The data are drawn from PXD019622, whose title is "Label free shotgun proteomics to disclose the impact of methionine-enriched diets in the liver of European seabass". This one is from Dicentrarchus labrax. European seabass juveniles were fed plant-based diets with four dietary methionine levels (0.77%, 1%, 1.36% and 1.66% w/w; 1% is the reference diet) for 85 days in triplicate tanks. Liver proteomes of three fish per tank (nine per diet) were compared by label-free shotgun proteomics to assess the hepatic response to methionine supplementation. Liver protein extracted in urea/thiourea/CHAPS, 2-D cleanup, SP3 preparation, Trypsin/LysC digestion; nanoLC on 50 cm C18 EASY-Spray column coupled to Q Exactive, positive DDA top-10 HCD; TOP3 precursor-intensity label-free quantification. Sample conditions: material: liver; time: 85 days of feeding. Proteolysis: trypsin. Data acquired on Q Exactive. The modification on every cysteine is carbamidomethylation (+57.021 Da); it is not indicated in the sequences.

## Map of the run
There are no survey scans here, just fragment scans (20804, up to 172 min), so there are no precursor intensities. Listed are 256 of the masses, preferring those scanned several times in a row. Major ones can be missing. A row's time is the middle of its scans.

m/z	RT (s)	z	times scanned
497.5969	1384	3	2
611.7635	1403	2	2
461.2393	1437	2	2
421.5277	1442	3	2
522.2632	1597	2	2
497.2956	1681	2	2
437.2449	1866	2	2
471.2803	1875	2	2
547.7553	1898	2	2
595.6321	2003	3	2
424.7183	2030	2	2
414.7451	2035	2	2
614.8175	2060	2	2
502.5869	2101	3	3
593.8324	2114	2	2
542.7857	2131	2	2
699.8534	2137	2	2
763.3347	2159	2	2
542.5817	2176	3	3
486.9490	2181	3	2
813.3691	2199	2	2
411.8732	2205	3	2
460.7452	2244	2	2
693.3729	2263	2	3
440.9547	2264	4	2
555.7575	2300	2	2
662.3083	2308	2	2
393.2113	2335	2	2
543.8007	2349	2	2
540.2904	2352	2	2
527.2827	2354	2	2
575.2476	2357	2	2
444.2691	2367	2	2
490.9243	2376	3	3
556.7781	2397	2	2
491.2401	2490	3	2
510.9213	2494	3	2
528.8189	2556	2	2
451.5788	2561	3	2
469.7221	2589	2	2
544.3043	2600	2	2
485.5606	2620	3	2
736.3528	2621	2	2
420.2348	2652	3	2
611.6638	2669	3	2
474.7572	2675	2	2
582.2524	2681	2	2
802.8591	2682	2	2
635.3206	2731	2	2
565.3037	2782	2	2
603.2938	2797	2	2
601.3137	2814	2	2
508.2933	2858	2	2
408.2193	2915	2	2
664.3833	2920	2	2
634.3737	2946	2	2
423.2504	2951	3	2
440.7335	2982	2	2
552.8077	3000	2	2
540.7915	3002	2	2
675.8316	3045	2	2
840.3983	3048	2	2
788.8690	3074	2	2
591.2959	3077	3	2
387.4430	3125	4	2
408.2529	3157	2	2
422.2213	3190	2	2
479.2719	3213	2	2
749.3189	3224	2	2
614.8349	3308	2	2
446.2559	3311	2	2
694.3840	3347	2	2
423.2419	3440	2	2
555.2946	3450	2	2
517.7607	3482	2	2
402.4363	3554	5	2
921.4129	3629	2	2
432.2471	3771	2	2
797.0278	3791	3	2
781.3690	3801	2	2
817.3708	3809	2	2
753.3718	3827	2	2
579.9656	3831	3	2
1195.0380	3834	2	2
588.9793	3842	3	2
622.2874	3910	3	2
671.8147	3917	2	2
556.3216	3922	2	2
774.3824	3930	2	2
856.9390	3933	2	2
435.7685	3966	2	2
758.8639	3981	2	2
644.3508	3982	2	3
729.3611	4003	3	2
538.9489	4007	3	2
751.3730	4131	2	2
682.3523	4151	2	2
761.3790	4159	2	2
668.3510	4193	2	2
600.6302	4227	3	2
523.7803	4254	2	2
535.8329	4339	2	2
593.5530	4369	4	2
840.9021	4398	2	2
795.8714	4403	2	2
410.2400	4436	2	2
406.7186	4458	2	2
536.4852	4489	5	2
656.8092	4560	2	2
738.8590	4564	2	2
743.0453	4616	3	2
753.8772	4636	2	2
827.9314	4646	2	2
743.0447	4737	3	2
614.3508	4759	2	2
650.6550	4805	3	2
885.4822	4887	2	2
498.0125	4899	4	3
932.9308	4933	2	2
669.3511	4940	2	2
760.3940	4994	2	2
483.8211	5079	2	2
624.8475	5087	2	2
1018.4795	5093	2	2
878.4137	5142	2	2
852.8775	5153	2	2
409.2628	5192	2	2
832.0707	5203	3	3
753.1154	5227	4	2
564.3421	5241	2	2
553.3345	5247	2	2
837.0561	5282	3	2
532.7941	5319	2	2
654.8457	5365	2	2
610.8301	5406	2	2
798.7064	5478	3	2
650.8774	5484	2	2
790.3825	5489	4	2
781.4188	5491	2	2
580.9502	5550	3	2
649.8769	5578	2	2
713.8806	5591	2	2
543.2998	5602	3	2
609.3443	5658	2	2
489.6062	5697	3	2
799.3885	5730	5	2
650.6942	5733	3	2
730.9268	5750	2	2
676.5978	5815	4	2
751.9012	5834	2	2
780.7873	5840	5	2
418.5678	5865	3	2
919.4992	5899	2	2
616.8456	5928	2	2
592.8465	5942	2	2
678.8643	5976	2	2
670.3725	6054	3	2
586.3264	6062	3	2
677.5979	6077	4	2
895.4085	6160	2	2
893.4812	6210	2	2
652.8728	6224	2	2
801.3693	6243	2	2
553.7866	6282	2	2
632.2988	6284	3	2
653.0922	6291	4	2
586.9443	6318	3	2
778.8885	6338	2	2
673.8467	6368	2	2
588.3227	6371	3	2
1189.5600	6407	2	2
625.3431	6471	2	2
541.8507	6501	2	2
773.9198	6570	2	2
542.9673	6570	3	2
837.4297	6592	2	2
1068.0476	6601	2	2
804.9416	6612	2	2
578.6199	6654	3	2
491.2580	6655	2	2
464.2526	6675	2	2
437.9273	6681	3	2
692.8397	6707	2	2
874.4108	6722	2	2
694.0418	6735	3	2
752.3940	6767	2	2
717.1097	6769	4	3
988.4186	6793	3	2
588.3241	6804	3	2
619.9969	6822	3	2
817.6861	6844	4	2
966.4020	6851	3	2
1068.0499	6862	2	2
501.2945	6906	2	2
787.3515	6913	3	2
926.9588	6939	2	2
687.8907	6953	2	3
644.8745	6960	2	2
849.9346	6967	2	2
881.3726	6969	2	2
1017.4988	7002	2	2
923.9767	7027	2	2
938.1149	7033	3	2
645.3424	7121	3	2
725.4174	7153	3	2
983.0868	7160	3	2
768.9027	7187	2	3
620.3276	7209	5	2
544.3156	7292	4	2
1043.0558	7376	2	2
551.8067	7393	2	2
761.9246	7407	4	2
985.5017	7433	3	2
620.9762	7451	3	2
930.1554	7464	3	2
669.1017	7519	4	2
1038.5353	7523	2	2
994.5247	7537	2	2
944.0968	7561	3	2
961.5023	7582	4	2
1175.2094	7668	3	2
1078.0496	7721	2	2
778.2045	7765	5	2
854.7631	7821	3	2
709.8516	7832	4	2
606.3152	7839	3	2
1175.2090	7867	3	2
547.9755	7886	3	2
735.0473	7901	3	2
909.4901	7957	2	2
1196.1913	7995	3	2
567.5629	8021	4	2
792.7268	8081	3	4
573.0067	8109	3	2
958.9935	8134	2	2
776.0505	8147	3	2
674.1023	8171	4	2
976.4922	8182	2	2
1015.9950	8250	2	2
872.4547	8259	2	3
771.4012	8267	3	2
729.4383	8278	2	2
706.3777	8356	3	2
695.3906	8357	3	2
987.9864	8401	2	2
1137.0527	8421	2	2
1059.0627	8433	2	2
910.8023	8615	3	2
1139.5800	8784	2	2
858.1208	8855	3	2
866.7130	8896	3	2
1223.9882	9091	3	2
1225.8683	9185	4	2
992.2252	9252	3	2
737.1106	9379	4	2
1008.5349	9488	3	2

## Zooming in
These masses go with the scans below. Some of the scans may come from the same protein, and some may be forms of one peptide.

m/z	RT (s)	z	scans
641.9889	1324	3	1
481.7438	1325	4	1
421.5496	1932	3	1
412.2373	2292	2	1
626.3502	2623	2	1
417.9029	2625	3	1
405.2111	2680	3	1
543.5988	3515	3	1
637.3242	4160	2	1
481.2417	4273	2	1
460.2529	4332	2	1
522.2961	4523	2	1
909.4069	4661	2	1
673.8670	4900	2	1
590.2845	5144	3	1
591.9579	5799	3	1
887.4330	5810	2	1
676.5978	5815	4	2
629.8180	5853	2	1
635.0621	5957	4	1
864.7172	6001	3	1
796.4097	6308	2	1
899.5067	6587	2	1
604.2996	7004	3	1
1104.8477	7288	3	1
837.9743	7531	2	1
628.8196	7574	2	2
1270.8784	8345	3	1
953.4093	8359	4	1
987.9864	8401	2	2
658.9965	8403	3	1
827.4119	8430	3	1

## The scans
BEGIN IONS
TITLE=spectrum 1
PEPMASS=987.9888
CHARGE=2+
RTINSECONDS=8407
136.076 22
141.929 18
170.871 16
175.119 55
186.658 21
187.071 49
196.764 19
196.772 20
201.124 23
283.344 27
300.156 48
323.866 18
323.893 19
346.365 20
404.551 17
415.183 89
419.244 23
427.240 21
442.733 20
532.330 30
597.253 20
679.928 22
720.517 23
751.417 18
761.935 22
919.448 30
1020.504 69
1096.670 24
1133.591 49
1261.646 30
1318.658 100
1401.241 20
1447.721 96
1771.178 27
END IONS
Fragment assignments:
175.119  y1
419.244  y3
532.330  y4
919.448  y7
1020.504  y8
1133.591  y9
1261.646  y10
1318.658  y11
1447.721  y12
187.071  b2
300.156  b3
415.183  b4
Proposed peptide: DALDLEGQLTEEEIMIR
Confidence in the match: very high
From: a variant or close relative of Glutaryl-CoA dehydrogenase, mitochondrial (LOC127355965, A0A8C4NQ09)

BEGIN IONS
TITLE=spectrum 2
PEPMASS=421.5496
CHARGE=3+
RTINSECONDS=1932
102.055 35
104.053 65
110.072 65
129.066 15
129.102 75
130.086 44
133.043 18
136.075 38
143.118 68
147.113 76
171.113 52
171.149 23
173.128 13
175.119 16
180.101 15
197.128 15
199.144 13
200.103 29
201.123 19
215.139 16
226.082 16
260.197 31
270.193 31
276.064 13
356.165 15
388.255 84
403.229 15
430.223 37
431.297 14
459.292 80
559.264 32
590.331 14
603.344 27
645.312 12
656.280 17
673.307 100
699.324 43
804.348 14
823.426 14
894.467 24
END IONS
Fragment assignments:
147.113  y1
260.197  y2
388.255  y4
459.292  y5
590.331  y6
270.193  b2
430.223  b3
559.264  b4
673.307  b5
804.348  b6
129.102  y1-H2O
130.086  y1-NH3
656.280  b5-NH3
645.312  a5
129.066  AG internal
200.103  AGA internal
102.055  imm E
104.053  imm M
133.043  imm C(cam)
Proposed peptide: RLCENMAGALK
Confidence in the match: very high
From: Catalase (cat, A0A8C4IF59)

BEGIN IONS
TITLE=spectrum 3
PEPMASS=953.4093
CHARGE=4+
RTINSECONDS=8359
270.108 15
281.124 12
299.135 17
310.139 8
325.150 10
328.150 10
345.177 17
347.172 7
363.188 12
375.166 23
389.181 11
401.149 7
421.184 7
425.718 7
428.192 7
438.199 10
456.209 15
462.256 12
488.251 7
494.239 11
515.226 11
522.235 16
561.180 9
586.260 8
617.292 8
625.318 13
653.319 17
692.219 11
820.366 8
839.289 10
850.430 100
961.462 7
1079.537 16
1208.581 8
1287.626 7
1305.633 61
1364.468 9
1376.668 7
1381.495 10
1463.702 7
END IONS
Fragment assignments:
363.188  y3
462.256  y4
625.318  y5
850.430  y7
425.718  y7^2
1079.537  y9
1208.581  y10
1305.633  y11
653.319  y11^2
1376.668  y12
1463.702  y13
270.108  b3
401.149  b4
561.180  b5
692.219  b6
839.289  b7
1381.495  b13
345.177  y3-H2O
961.462  y8-NH3
1287.626  y11-H2O
1364.468  b13-NH3
281.124  PNS-H2O internal
299.135  PNS internal
310.139  PET-H2O internal
328.150  PET internal
375.166  PNY internal
389.181  PQY internal
456.209  PETQ internal
488.251  PQYV internal
522.235  PNYF internal
617.292  PQYVE internal
Proposed peptide: DGPMCMFDNQGGAPNYFPNSFSAPETQPQYVESK
Confidence in the match: high
From: Catalase (cat, A0A8C4IF59)

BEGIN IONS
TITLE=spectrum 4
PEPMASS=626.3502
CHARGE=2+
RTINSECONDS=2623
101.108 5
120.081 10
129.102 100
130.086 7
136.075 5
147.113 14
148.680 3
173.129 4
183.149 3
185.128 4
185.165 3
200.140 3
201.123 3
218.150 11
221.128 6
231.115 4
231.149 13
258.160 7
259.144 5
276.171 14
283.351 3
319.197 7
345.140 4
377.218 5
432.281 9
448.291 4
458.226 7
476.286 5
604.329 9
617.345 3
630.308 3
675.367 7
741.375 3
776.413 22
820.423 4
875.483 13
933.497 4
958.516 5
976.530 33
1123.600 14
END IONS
Fragment assignments:
147.113  y1
218.150  y2
319.197  y3
432.281  y4
604.329  y6
675.367  y7
776.413  y8
875.483  y9
976.530  y10
1123.600  y11
276.171  b2
377.218  b3
476.286  b4
820.423  b8
933.497  b9
129.102  y1-H2O
130.086  y1-NH3
200.140  y2-H2O
201.123  y2-NH3
958.516  y10-H2O
258.160  b2-H2O
259.144  b2-NH3
101.108  a1
448.291  a4
617.345  precursor-H2O^2
345.140  TAGD internal
120.081  imm F
Proposed peptide: KFTVTAGDLTAK
Confidence in the match: very high
From: Protein disulfide-isomerase (pdia2, A0A8C4IP19)

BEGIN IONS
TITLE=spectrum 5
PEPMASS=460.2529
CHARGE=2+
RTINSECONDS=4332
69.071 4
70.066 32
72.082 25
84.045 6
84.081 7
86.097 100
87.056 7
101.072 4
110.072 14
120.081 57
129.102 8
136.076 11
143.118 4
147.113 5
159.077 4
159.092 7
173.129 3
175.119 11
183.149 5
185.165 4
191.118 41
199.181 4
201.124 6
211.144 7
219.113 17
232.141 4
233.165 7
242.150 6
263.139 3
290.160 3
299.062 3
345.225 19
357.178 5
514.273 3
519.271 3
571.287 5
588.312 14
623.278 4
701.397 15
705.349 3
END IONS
Fragment assignments:
175.119  y1
232.141  y2
345.225  y3
588.312  y5
701.397  y6
219.113  b2
571.287  y5-NH3
191.118  a2
242.150  LQ internal
357.178  LQD internal
84.045  imm Q-NH3
86.097  imm L/I
101.072  imm Q
120.081  imm F
Proposed peptide: AFLQDLGR
Confidence in the match: very high
From: Utrophin (utrn, A0A8C4ESG3)

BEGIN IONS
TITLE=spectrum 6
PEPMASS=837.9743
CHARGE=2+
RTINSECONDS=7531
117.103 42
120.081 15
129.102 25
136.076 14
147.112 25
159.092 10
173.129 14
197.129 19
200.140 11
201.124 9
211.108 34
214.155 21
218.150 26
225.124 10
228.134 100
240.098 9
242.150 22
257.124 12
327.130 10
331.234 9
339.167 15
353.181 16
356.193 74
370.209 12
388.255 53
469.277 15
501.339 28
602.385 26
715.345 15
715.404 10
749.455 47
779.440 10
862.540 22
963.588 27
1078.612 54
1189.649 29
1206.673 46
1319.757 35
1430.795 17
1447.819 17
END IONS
Fragment assignments:
147.112  y1
218.150  y2
331.234  y3
388.255  y4
501.339  y5
602.385  y6
749.455  y7
862.540  y8
963.588  y9
1078.612  y10
1206.673  y11
1319.757  y12
1447.819  y13
228.134  b2
356.193  b3
469.277  b4
129.102  y1-H2O
201.124  y2-NH3
1189.649  y11-NH3
1430.795  y13-NH3
715.404  y13-H2O^2
779.440  y14-H2O^2
211.108  b2-NH3
339.167  b3-NH3
200.140  a2
214.155  QL-CO internal
242.150  QL internal
257.124  QQ internal
370.209  QQL internal
120.081  imm F
Proposed peptide: VQQLQDTIFTLGLAK
Confidence in the match: very high
From: Leucine rich pentatricopeptide repeat containing (lrpprc, A0A8C4NXJ6)

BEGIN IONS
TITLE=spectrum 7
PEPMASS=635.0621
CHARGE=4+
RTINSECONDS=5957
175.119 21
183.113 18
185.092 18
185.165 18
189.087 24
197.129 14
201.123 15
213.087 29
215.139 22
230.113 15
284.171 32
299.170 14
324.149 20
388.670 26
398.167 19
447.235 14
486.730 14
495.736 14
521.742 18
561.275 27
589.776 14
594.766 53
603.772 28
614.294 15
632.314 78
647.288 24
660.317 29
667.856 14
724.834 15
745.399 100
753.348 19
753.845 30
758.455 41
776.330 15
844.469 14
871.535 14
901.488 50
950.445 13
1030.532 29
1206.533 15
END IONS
Fragment assignments:
284.171  y2
447.235  y3
561.275  y4
632.314  y5
745.399  y6
844.469  y7
901.488  y8
1030.532  y9
189.087  b2
589.776  b13^2
299.170  LAN internal
Proposed peptide: TSPPGGGSGHELTSELEGVLANYHK
Confidence in the match: high
From: Utrophin (utrn, A0A8C4ESG3)

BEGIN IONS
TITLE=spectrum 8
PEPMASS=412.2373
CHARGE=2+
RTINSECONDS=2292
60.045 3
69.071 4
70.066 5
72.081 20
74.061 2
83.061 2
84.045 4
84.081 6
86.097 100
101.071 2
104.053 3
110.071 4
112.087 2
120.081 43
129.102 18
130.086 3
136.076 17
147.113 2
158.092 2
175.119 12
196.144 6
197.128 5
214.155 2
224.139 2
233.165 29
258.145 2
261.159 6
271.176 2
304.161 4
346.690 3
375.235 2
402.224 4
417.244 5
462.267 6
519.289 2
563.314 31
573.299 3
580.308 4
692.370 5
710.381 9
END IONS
Fragment assignments:
175.119  y1
375.235  y3
462.267  y4
563.314  y5
710.381  y6
261.159  b2
158.092  y1-NH3
271.176  y2-NH3
692.370  y6-H2O
346.690  y6-H2O^2
233.165  a2
60.045  imm S
74.061  imm T
86.097  imm L/I
112.087  imm R-NH3
120.081  imm F
Proposed peptide: IFTSSIR
Confidence in the match: very high
From: Protein disulfide-isomerase (pdia2, A0A8C4IP19)

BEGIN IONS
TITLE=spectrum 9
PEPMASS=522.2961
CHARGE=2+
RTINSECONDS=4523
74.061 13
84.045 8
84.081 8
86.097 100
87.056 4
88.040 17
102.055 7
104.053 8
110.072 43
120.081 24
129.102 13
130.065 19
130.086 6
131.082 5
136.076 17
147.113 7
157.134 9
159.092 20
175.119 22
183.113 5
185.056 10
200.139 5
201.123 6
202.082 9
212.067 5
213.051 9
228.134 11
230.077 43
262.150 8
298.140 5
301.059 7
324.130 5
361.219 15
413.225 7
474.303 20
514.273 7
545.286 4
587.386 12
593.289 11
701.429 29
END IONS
Fragment assignments:
175.119  y1
262.150  y2
361.219  y3
474.303  y4
587.386  y5
701.429  y6
230.077  b2
212.067  b2-H2O
213.051  b2-NH3
88.040  a1
202.082  a2
200.139  NI-CO internal
228.134  NI internal
86.097  imm L/I
87.056  imm N
Proposed peptide: DNINLLVSR
Confidence in the match: very high
From: Utrophin (utrn, A0A8C4ESG3)

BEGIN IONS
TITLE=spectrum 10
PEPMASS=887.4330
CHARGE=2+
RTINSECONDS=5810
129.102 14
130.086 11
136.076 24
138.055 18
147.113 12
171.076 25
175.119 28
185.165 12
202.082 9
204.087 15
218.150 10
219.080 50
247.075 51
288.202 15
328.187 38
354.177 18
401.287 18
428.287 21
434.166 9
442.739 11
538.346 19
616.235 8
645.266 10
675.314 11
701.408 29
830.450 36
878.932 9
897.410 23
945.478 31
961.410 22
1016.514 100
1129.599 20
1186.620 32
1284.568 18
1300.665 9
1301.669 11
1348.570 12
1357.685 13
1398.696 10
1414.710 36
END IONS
Fragment assignments:
175.119  y1
288.202  y2
401.287  y3
538.346  y4
701.408  y5
830.450  y6
945.478  y7
1016.514  y8
1129.599  y9
1186.620  y10
1300.665  y11
1357.685  y12
1414.710  y13
247.075  b2
645.266  b7
219.080  a2
136.076  imm Y
1301.669  y11 M+1
Proposed peptide: DMLGGNGIADEYHIIR
Confidence in the match: very high
From: Glutaryl-CoA dehydrogenase, mitochondrial (LOC127355965, A0A8C4NQ09)

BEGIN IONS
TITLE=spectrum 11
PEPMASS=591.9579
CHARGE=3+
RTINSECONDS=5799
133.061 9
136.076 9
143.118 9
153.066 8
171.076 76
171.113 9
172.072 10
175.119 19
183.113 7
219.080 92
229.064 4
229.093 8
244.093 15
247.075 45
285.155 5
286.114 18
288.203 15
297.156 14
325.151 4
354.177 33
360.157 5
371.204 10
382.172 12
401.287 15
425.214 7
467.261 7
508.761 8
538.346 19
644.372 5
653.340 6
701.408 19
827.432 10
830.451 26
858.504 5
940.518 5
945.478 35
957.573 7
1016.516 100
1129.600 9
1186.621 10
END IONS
Same neutral mass as scan 10, in a different charge state and at about the same time. Recurring here: that scan's y3, y4, y5, y6, y7, y8, y9 and y10.
Fragment assignments:
175.119  y1
288.203  y2
401.287  y3
538.346  y4
701.408  y5
830.451  y6
945.478  y7
1016.516  y8
508.761  y8^2
1129.600  y9
1186.621  y10
247.075  b2
360.157  b3
229.064  b2-H2O
219.080  a2
143.118  LG-CO internal
171.113  LG internal
172.072  GN internal
229.093  GGN internal
285.155  NGI internal
286.114  GGNG internal
136.076  imm Y
Proposed peptide: DMLGGNGIADEYHIIR
Confidence in the match: very high
From: Glutaryl-CoA dehydrogenase, mitochondrial (LOC127355965, A0A8C4NQ09)

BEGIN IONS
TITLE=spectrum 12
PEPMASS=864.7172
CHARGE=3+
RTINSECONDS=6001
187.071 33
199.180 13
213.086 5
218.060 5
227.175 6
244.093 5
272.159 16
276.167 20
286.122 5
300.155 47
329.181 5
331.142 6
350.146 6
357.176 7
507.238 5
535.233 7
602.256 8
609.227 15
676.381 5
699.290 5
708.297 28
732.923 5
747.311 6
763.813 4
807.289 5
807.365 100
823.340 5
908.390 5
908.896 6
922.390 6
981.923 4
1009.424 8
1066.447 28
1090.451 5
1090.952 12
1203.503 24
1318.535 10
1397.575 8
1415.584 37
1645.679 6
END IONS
Fragment assignments:
276.167  y2
807.365  y7
922.390  y8
1009.424  y9
1066.447  y10
1203.503  y11
602.256  y11^2
1318.535  y12
1415.584  y13
708.297  y13^2
1645.679  y15
823.340  y15^2
908.390  y17^2
981.923  y18^2
1090.451  y20^2
187.071  b2
300.155  b3
1397.575  y13-H2O
699.290  y13-H2O^2
763.813  y14-H2O^2
272.159  a3
199.180  IL-CO internal
213.086  PN(+0.98) internal
218.060  GC internal
227.175  IL internal
331.142  LGC internal
350.146  PN(+0.98)H internal
609.227  PN(+0.98)HGSD internal
908.896  y17^2 M+1
1090.952  y20^2 M+1
Proposed peptide: GEILGCFGLTEPN(+0.98)HGSDPSSMETR
Confidence in the match: very high
From: Glutaryl-CoA dehydrogenase, mitochondrial (LOC127355965, A0A8C4NQ09)

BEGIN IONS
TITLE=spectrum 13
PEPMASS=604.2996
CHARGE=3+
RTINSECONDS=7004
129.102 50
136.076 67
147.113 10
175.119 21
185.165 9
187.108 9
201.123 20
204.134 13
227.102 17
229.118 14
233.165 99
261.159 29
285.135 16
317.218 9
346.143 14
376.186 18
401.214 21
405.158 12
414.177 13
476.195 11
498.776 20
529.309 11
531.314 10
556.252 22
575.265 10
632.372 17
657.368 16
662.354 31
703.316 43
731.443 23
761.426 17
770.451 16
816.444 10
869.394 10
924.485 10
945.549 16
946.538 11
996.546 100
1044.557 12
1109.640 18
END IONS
Fragment assignments:
147.113  y1
204.134  y2
317.218  y3
531.314  y5
662.354  y6
761.426  y7
924.485  y8
285.135  b2
414.177  b3
556.252  b5
703.316  b6
129.102  y1-H2O
187.108  y2-NH3
869.394  b8-H2O
346.143  VMD internal
136.076  imm Y
Proposed peptide: FHEAAFPSYVMDVIGK
Confidence in the match: very high
From: RNA helicase (LOC127354275, A0A8C4HW79)
Likely also present: FLEVIKPFCAVLPEIQKPER (4+, m/z 604.09): y1 175.119, b2 261.159, y3 401.214, y4 529.309, y5 657.368, y6 770.451, y8 996.546

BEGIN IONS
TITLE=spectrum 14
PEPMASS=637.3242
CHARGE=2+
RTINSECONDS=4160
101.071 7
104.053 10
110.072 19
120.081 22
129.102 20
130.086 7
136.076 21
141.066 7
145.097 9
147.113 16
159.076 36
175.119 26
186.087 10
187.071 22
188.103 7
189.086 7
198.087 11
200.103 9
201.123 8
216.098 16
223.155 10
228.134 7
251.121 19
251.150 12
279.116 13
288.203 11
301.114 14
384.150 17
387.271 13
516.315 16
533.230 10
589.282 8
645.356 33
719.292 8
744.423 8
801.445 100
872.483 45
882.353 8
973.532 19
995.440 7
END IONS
Fragment assignments:
175.119  y1
288.203  y2
387.271  y3
516.315  y4
645.356  y5
744.423  y6
801.445  y7
872.483  y8
973.532  y9
187.071  b2
301.114  b3
384.150  b4-H2O
159.076  a2
186.087  AN internal
188.103  NT-CO internal
198.087  NT-H2O internal
216.098  NT internal
228.134  AGV internal
Proposed peptide: DANTAGVEEVLR
Confidence in the match: very high
From: Leucine rich pentatricopeptide repeat containing (lrpprc, A0A8C4NXJ6)

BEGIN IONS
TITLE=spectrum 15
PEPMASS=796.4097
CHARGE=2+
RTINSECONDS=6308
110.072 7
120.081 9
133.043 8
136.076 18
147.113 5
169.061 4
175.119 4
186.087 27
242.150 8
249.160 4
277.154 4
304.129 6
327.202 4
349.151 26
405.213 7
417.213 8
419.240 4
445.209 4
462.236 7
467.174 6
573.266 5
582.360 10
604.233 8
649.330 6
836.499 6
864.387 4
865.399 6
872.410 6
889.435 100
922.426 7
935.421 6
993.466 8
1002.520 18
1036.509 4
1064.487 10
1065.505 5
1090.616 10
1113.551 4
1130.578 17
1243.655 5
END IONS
Fragment assignments:
175.119  y1
419.240  y3
889.435  y7
1002.520  y8
1130.578  y9
1243.655  y10
186.087  b2
349.151  b3
462.236  b4
872.410  y7-NH3
1113.551  y9-NH3
169.061  b2-NH3
445.209  b4-NH3
573.266  b5-NH3
242.150  LQ internal
249.160  YL-CO internal
277.154  YL internal
405.213  YLQ internal
120.081  imm F
133.043  imm C(cam)
136.076  imm Y
Proposed peptide: ANYLQIPVNCPFR
Confidence in the match: very high
From: Catalase (cat, A0A8C4IF59)

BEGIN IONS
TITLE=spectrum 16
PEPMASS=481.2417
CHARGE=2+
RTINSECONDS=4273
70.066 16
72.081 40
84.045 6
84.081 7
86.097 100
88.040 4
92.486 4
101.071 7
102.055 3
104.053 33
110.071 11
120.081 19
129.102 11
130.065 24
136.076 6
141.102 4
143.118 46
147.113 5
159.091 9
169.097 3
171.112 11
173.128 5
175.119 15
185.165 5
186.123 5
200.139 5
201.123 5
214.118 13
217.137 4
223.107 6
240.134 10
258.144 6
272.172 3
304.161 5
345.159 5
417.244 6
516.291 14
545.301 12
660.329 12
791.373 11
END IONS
Fragment assignments:
175.119  y1
304.161  y2
417.244  y3
545.301  y4
660.329  y5
791.373  y6
171.112  b2
143.118  a2
84.045  imm E-H2O
86.097  imm L/I
88.040  imm D
101.071  imm Q
102.055  imm E
104.053  imm M
Proposed peptide: GLMDQLER
Confidence in the match: very high
From: Utrophin (utrn, A0A8C4ESG3)

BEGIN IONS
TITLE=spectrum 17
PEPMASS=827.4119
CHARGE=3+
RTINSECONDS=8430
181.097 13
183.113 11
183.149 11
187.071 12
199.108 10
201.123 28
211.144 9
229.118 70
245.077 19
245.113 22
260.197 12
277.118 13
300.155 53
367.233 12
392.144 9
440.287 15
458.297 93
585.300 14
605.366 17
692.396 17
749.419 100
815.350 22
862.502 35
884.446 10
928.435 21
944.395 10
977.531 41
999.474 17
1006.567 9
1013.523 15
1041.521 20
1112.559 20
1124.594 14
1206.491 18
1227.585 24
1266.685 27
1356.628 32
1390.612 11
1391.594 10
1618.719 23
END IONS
Fragment assignments:
260.197  y2
458.297  y4
605.366  y5
692.396  y6
749.419  y7
862.502  y8
977.531  y9
1124.594  y10
229.118  b2
300.155  b3
928.435  b8
1041.521  b9
1112.559  b10
1227.585  b11
1356.628  b12
1618.719  b14
440.287  y4-H2O
201.123  a2
1013.523  a9
181.097  PT-H2O internal
187.071  DA internal
199.108  PT internal
245.077  DE internal
277.118  EF internal
392.144  DEF internal
Proposed peptide: LDAIDDRELADEFDIGSFPTLK
Confidence in the match: very high
From: Protein disulfide-isomerase (pdia2, A0A8C4IP19)

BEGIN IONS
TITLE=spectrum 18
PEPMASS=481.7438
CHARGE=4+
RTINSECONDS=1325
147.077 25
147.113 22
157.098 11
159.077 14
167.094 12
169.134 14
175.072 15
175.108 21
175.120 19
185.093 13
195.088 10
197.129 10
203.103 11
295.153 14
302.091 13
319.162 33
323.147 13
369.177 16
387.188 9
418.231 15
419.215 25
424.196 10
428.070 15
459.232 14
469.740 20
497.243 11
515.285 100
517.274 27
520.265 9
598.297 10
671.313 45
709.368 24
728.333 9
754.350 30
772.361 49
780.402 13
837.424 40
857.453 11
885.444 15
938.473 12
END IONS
Fragment assignments:
147.113  y1
319.162  y3
418.231  y4
515.285  y5
709.368  y7
780.402  y8
837.424  y9
419.215  y9^2
938.473  y10
469.740  y10^2
520.265  y11^2
175.072  b2
459.232  b4
671.313  b6
772.361  b7
885.444  b8
754.350  b7-H2O
147.077  a2
857.453  a8
157.098  VG internal
159.077  TG internal
167.094  GH-CO internal
169.134  PV-CO internal
175.108  TT-CO internal
185.093  TT-H2O internal
195.088  GH internal
197.129  PV internal
203.103  TT internal
323.147  GAGH internal
369.177  PVGD internal
Proposed peptide: SSQRPDTLTTGAGHPVGDK
Confidence in the match: very high
From: Catalase (cat, A0A8C4IF59)

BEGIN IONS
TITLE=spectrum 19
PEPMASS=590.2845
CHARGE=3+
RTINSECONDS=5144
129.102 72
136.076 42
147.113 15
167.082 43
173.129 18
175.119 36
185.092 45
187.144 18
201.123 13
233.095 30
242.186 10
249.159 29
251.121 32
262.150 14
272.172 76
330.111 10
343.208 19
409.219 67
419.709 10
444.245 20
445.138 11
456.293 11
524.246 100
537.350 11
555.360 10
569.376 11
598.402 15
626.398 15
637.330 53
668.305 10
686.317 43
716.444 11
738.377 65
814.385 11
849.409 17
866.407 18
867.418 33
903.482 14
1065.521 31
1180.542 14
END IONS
Fragment assignments:
175.119  y1
262.150  y2
409.219  y3
524.246  y4
637.330  y5
738.377  y6
867.418  y7
1065.521  y9
1180.542  y10
849.409  y7-H2O
330.111  b3-H2O
686.317  b6-H2O
233.095  a2
173.129  SL-CO internal
201.123  SL internal
242.186  LK internal
444.245  SLKD internal
Proposed peptide: EMSLKDPTETLDFSR
Confidence in the match: very high
From: Leucine rich pentatricopeptide repeat containing (lrpprc, A0A8C4NXJ6)

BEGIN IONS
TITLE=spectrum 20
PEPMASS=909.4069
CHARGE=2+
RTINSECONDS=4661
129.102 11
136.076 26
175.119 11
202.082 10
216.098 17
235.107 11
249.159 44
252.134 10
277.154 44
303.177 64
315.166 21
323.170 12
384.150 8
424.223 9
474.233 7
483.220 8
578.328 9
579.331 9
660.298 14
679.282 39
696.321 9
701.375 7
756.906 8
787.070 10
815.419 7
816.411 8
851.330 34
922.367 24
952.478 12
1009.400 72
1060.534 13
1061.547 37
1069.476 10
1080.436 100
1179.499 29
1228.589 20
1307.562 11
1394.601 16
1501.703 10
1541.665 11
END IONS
Fragment assignments:
175.119  y1
303.177  y2
679.282  y5
851.330  y7
922.367  y8
1009.400  y9
1080.436  y10
1179.499  y11
1307.562  y12
1394.601  y13
1541.665  y14
277.154  b2
424.223  b3
249.159  a2
216.098  SQ internal
235.107  FS internal
315.166  SQV internal
136.076  imm Y
Proposed peptide: YLFSQVASAGDTCDQR
Confidence in the match: very high
From: Utrophin (utrn, A0A8C4ESG3)

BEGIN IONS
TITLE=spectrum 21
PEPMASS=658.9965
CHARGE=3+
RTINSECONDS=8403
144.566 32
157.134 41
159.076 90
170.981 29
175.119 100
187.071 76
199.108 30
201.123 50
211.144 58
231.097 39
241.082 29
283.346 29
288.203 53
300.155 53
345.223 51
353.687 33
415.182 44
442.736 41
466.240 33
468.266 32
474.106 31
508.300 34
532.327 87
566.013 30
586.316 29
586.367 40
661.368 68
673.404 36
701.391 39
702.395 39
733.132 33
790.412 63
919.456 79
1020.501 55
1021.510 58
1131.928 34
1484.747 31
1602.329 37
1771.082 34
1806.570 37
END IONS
Same neutral mass as scan 1, in a different charge state and at about the same time. The peaks in common include that scan's b2, b3, b4, y1, y4, y7 and y8.
Fragment assignments:
175.119  y1
288.203  y2
532.327  y4
661.368  y5
790.412  y6
919.456  y7
1020.501  y8
187.071  b2
300.155  b3
415.182  b4
159.076  a2
231.097  TE internal
1021.510  y8 M+1
Proposed peptide: DALDLEGQLTEEEIMIR
Confidence in the match: very high
From: a variant or close relative of Glutaryl-CoA dehydrogenase, mitochondrial (LOC127355965, A0A8C4NQ09)

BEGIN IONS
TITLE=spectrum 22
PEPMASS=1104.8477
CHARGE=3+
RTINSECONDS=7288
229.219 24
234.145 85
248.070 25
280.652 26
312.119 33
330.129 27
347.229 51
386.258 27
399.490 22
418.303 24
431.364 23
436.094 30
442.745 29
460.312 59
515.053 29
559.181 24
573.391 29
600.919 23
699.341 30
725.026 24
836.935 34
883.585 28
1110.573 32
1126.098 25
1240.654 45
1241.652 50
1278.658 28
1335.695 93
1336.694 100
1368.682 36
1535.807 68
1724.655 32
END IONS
Fragment assignments: nothing assigned
Proposed peptide: no confident match

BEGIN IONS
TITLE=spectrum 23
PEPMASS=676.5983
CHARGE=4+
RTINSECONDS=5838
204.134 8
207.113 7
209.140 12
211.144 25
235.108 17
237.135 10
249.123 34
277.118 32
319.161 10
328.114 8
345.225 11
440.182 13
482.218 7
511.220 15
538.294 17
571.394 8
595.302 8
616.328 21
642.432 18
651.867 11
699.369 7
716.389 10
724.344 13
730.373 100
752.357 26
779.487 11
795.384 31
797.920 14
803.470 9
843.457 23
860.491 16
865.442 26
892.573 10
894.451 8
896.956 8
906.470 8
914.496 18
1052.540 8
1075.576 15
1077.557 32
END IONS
Fragment assignments:
345.225  y3
571.394  y5
642.432  y6
779.487  y7
892.573  y8
651.867  y12^2
716.389  y13^2
797.920  y14^2
237.135  b2
482.218  b4
595.302  b5
724.344  b6
795.384  b7
894.451  b8
896.956  y16-NH3^2
209.140  a2
Proposed peptide: HVMNLEAVNTYEGTHDIHALILGR
Confidence in the match: very high
From: Glutaryl-CoA dehydrogenase, mitochondrial (LOC127355965, A0A8C4NQ09)

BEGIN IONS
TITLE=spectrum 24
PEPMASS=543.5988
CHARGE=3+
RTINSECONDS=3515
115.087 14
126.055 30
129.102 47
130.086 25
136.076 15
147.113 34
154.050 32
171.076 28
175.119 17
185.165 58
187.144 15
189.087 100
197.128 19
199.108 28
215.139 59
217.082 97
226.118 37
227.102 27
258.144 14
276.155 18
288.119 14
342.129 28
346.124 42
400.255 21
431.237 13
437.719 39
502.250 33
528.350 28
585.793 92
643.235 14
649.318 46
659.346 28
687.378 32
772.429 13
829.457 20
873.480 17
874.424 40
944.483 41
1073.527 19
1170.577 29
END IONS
Fragment assignments:
147.113  y1
400.255  y4
528.350  y5
829.457  y7
944.483  y8
1073.527  y9
1170.577  y10
585.793  y10^2
217.082  b2
346.124  b3
129.102  y1-H2O
130.086  y1-NH3
189.087  a2
197.128  PV internal
199.108  PE-CO internal
227.102  PE internal
342.129  PED internal
643.235  PEDWD internal
Proposed peptide: SEEIPEDWDKGPVK
Confidence in the match: very high
From: Protein disulfide-isomerase (pdia2, A0A8C4IP19)

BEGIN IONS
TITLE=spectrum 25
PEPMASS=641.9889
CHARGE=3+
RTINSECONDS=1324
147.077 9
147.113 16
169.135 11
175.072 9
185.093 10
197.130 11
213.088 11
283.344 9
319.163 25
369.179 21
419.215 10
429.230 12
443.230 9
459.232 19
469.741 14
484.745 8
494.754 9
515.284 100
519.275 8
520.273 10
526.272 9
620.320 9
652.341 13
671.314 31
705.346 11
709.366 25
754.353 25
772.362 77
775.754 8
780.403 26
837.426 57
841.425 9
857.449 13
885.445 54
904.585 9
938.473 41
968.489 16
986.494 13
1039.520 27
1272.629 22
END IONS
Same neutral mass as scan 18, in a different charge state and at about the same time. Recurring here: scan 18's y3, y5, y7, y8, y9, y9^2, y10 and y10^2.
Fragment assignments:
147.113  y1
319.163  y3
515.284  y5
652.341  y6
709.366  y7
780.403  y8
837.426  y9
419.215  y9^2
938.473  y10
469.741  y10^2
1039.520  y11
175.072  b2
459.232  b4
671.314  b6
772.362  b7
885.445  b8
443.230  b8^2
986.494  b9
1272.629  b13
705.346  b14^2
754.353  b7-H2O
968.489  b9-H2O
484.745  b9-H2O^2
147.077  a2
857.449  a8
169.135  PV-CO internal
185.093  PD-CO internal
197.130  PV internal
213.088  PD internal
369.179  PVGD internal
Proposed peptide: SSQRPDTLTTGAGHPVGDK
Confidence in the match: very high
From: Catalase (cat, A0A8C4IF59)

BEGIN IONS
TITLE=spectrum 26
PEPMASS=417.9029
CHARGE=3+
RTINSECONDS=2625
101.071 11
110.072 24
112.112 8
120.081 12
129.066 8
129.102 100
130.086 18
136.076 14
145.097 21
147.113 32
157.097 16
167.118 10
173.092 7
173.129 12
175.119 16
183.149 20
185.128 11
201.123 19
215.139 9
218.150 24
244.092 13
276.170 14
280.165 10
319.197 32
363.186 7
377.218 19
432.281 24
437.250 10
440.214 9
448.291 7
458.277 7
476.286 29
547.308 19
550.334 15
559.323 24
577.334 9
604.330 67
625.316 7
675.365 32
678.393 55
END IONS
Same neutral mass as scan 4, in a different charge state and at about the same time. Shared peaks include that scan's b3, b4, y1, y2, y3, y4, y6 and y7.
Fragment assignments:
147.113  y1
218.150  y2
319.197  y3
432.281  y4
547.308  y5
604.330  y6
675.365  y7
276.170  b2
377.218  b3
476.286  b4
577.334  b5
129.102  y1-H2O
130.086  y1-NH3
201.123  y2-NH3
458.277  b4-H2O
559.323  b5-H2O
280.165  b5-H2O^2
448.291  a4
101.071  AG-CO internal
129.066  AG internal
145.097  TA-CO internal
173.092  TA internal
215.139  LT internal
244.092  AGD internal
120.081  imm F
Proposed peptide: KFTVTAGDLTAK
Confidence in the match: very high
From: Protein disulfide-isomerase (pdia2, A0A8C4IP19)

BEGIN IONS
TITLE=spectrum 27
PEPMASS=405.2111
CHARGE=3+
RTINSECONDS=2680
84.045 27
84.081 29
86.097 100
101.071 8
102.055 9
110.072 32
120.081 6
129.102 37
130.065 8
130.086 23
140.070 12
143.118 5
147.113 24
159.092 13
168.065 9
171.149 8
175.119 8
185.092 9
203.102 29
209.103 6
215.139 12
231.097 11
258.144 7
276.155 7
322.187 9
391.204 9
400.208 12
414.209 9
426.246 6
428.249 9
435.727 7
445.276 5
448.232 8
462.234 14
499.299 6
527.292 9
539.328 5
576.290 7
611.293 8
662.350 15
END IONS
Fragment assignments:
147.113  y1
276.155  y2
462.234  y3
662.350  y5
400.208  y6^2
435.727  y7^2
231.097  b2
129.102  y1-H2O
130.086  y1-NH3
258.144  y2-H2O
391.204  y6-H2O^2
203.102  a2
209.103  AH internal
322.187  LAH internal
84.045  imm E-H2O
84.081  imm K-NH3
86.097  imm L/I
102.055  imm E
110.072  imm H
159.092  imm W
Proposed peptide: TELAHSIWEK
Confidence in the match: very high
From: Leucine rich pentatricopeptide repeat containing (lrpprc, A0A8C4NXJ6)

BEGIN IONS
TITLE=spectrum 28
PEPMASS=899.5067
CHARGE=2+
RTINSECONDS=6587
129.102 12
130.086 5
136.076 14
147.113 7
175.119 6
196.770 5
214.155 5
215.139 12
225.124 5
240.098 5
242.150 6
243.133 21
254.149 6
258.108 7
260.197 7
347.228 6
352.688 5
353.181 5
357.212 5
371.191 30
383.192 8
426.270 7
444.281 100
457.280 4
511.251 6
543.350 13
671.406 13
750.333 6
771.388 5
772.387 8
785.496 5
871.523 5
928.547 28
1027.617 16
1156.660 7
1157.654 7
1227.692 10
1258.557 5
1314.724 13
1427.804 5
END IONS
Fragment assignments:
147.113  y1
260.197  y2
347.228  y3
444.281  y4
543.350  y5
671.406  y7
871.523  y9
928.547  y10
1027.617  y11
1156.660  y12
1227.692  y13
1314.724  y14
1427.804  y15
243.133  b2
371.191  b3
771.388  b7
129.102  y1-H2O
130.086  y1-NH3
426.270  y4-H2O
225.124  b2-H2O
353.181  b3-H2O
215.139  a2
214.155  QL-CO internal
240.098  EQ-H2O internal
242.150  QL internal
258.108  EQ internal
357.212  VGSL internal
1157.654  y12 M+1
Proposed peptide: LEQLSAEVGSLGAVPSLK
Confidence in the match: high
From: Utrophin (utrn, A0A8C4ESG3)

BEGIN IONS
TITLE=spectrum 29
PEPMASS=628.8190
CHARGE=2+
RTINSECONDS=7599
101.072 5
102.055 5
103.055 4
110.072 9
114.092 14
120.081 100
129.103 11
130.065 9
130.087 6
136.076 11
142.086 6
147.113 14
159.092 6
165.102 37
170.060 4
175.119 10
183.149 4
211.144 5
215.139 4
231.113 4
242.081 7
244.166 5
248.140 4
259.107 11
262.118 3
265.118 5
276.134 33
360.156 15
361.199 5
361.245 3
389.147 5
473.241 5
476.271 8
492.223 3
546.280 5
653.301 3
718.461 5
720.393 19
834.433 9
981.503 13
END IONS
Fragment assignments:
147.113  y1
361.245  y3
476.271  y4
720.393  y6
834.433  y7
981.503  y8
276.134  b2
129.103  y1-H2O
130.087  y1-NH3
546.280  y9-H2O^2
259.107  b2-NH3
248.140  a2
215.139  LT internal
262.118  FN internal
360.156  PFD internal
473.241  PFDL internal
101.072  imm Q
120.081  imm F
Proposed peptide: FQFNPFDLTK
Confidence in the match: very high
From: Catalase (cat, A0A8C4IF59)

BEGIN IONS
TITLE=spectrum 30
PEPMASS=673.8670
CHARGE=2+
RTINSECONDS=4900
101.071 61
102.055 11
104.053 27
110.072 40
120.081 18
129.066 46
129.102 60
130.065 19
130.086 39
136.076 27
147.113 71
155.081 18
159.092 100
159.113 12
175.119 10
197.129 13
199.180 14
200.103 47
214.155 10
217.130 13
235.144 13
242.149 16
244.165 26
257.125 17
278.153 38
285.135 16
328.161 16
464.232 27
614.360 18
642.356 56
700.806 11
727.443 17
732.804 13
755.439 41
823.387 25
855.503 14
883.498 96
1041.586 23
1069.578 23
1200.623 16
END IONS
Fragment assignments:
147.113  y1
278.153  y2
464.232  y3
642.356  b6
755.439  b7
883.498  b8
1069.578  b9
1200.623  b10
129.102  y1-H2O
130.086  y1-NH3
614.360  a6
727.443  a7
855.503  a8
1041.586  a9
214.155  IQ-CO internal
242.149  IQ internal
101.071  imm Q
102.055  imm E
104.053  imm M
159.092  imm W
Proposed peptide: RSVEGIIQWMK
Confidence in the match: very high
From: Protein disulfide-isomerase (pdia2, A0A8C4IP19)

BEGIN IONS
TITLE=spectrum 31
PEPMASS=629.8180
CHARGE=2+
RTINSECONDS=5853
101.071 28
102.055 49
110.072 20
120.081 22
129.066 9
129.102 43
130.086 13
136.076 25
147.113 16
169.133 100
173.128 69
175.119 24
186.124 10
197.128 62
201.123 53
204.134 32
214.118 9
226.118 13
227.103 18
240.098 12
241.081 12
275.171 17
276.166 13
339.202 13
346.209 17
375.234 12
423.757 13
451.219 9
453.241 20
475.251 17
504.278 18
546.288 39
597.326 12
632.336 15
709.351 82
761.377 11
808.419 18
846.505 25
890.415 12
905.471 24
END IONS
Fragment assignments:
147.113  y1
204.134  y2
275.171  y3
346.209  y4
475.251  y5
546.288  y6
709.351  y7
808.419  y8
905.471  y9
453.241  y9^2
451.219  b4
129.102  y1-H2O
130.086  y1-NH3
186.124  y2-H2O
197.128  a2
101.071  imm Q
102.055  imm E
136.076  imm Y
Proposed peptide: (-17.03)-QLEPVYAEAAGK
Confidence in the match: very high
From: Protein disulfide-isomerase (pdia2, A0A8C4IP19)

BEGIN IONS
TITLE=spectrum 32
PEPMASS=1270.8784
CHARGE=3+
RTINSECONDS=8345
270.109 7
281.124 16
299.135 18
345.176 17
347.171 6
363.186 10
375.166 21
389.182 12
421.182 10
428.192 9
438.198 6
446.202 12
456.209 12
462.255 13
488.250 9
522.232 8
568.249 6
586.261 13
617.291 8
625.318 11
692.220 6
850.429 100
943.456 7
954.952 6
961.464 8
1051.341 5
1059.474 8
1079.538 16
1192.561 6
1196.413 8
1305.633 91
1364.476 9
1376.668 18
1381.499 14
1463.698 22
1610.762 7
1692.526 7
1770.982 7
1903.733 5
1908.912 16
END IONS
Same neutral mass as scan 3, at another charge and at about the same time. The peaks in common include scan 3's y3, y4, y5, y7, y9, y11, y12 and y13.
Fragment assignments:
363.186  y3
462.255  y4
625.318  y5
850.429  y7
1079.538  y9
1305.633  y11
1376.668  y12
1463.698  y13
1610.762  y14
1908.912  y17
954.952  y17^2
270.109  b3
692.220  b6
1196.413  b10
1381.499  b13
345.176  y3-H2O
961.464  y8-NH3
1051.341  b9-NH3
1364.476  b13-NH3
281.124  PNS-H2O internal
299.135  PNS internal
375.166  PNY internal
389.182  PQY internal
446.202  APNY internal
456.209  PETQ internal
488.250  PQYV internal
522.232  PNYF internal
617.291  PQYVE internal
Proposed peptide: DGPMCMFDNQGGAPNYFPNSFSAPETQPQYVESK
Confidence in the match: high
From: Catalase (cat, A0A8C4IF59)

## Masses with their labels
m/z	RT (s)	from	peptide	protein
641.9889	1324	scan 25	SSQRPDTLTTGAGHPVGDK	cat
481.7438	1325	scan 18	SSQRPDTLTTGAGHPVGDK	cat
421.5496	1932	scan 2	RLCENMAGALK	cat
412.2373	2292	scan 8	IFTSSIR	pdia2
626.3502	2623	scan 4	KFTVTAGDLTAK	pdia2
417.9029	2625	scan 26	KFTVTAGDLTAK	pdia2
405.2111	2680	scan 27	TELAHSIWEK	lrpprc
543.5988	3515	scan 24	SEEIPEDWDKGPVK	pdia2
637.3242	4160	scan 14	DANTAGVEEVLR	lrpprc
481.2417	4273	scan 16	GLMDQLER	utrn
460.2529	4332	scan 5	AFLQDLGR	utrn
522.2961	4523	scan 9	DNINLLVSR	utrn
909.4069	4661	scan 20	YLFSQVASAGDTCDQR	utrn
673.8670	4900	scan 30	RSVEGIIQWMK	pdia2
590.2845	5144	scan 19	EMSLKDPTETLDFSR	lrpprc
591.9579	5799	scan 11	DMLGGNGIADEYHIIR	Glutaryl-CoA dehydrogenase, mitochondrial (A0A8C4NQ09)
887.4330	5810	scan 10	DMLGGNGIADEYHIIR	Glutaryl-CoA dehydrogenase, mitochondrial (A0A8C4NQ09)
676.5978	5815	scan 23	HVMNLEAVNTYEGTHDIHALILGR	Glutaryl-CoA dehydrogenase, mitochondrial (A0A8C4NQ09)
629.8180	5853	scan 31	(-17.03)-QLEPVYAEAAGK	pdia2
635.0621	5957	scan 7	TSPPGGGSGHELTSELEGVLANYHK	utrn
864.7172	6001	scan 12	GEILGCFGLTEPN(+0.98)HGSDPSSMETR	Glutaryl-CoA dehydrogenase, mitochondrial (A0A8C4NQ09)
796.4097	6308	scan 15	ANYLQIPVNCPFR	cat
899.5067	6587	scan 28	LEQLSAEVGSLGAVPSLK	utrn
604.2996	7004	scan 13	FHEAAFPSYVMDVIGK	RNA helicase (A0A8C4HW79)
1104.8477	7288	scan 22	unknown	-
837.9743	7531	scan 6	VQQLQDTIFTLGLAK	lrpprc
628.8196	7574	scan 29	FQFNPFDLTK	cat
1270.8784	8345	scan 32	DGPMCMFDNQGGAPNYFPNSFSAPETQPQYVESK	cat
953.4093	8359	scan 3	DGPMCMFDNQGGAPNYFPNSFSAPETQPQYVESK	cat
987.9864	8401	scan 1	DALDLEGQLTEEEIMIR	a variant or close relative of Glutaryl-CoA dehydrogenase, mitochondrial (A0A8C4NQ09)
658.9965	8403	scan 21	DALDLEGQLTEEEIMIR	a variant or close relative of Glutaryl-CoA dehydrogenase, mitochondrial (A0A8C4NQ09)
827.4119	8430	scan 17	LDAIDDRELADEFDIGSFPTLK	pdia2

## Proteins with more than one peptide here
- Scans 1, 10, 11, 12, 21 and 23: 4 peptides of Glutaryl-CoA dehydrogenase, mitochondrial (LOC127355965, A0A8C4NQ09) or of its close relatives.
- Scans 2, 3, 15, 18, 25, 29 and 32: 5 peptides of Catalase (cat, A0A8C4IF59). These scans cover residues 20-38, 292-301, 368-380, 389-422 and 458-468 of its 527 residues.
- Scans 4, 8, 17, 24, 26, 30 and 31: 6 peptides of Protein disulfide-isomerase (pdia2, A0A8C4IP19). These scans cover residues 106-117, 130-151, 168-178, 300-306, 376-387 and 407-420 of its 606 residues.
- Scans 5, 7, 9, 16, 20 and 28: 6 peptides of Utrophin (utrn, A0A8C4ESG3). These scans cover residues 764-771, 866-883, 1163-1196, 2506-2513 and 3101-3116 of its 3546 residues.
- Scans 6, 14, 19 and 27: 4 peptides of Leucine rich pentatricopeptide repeat containing (lrpprc, A0A8C4NXJ6). These scans cover residues 155-164, 464-475, 745-759 and 814-828 of its 1396 residues.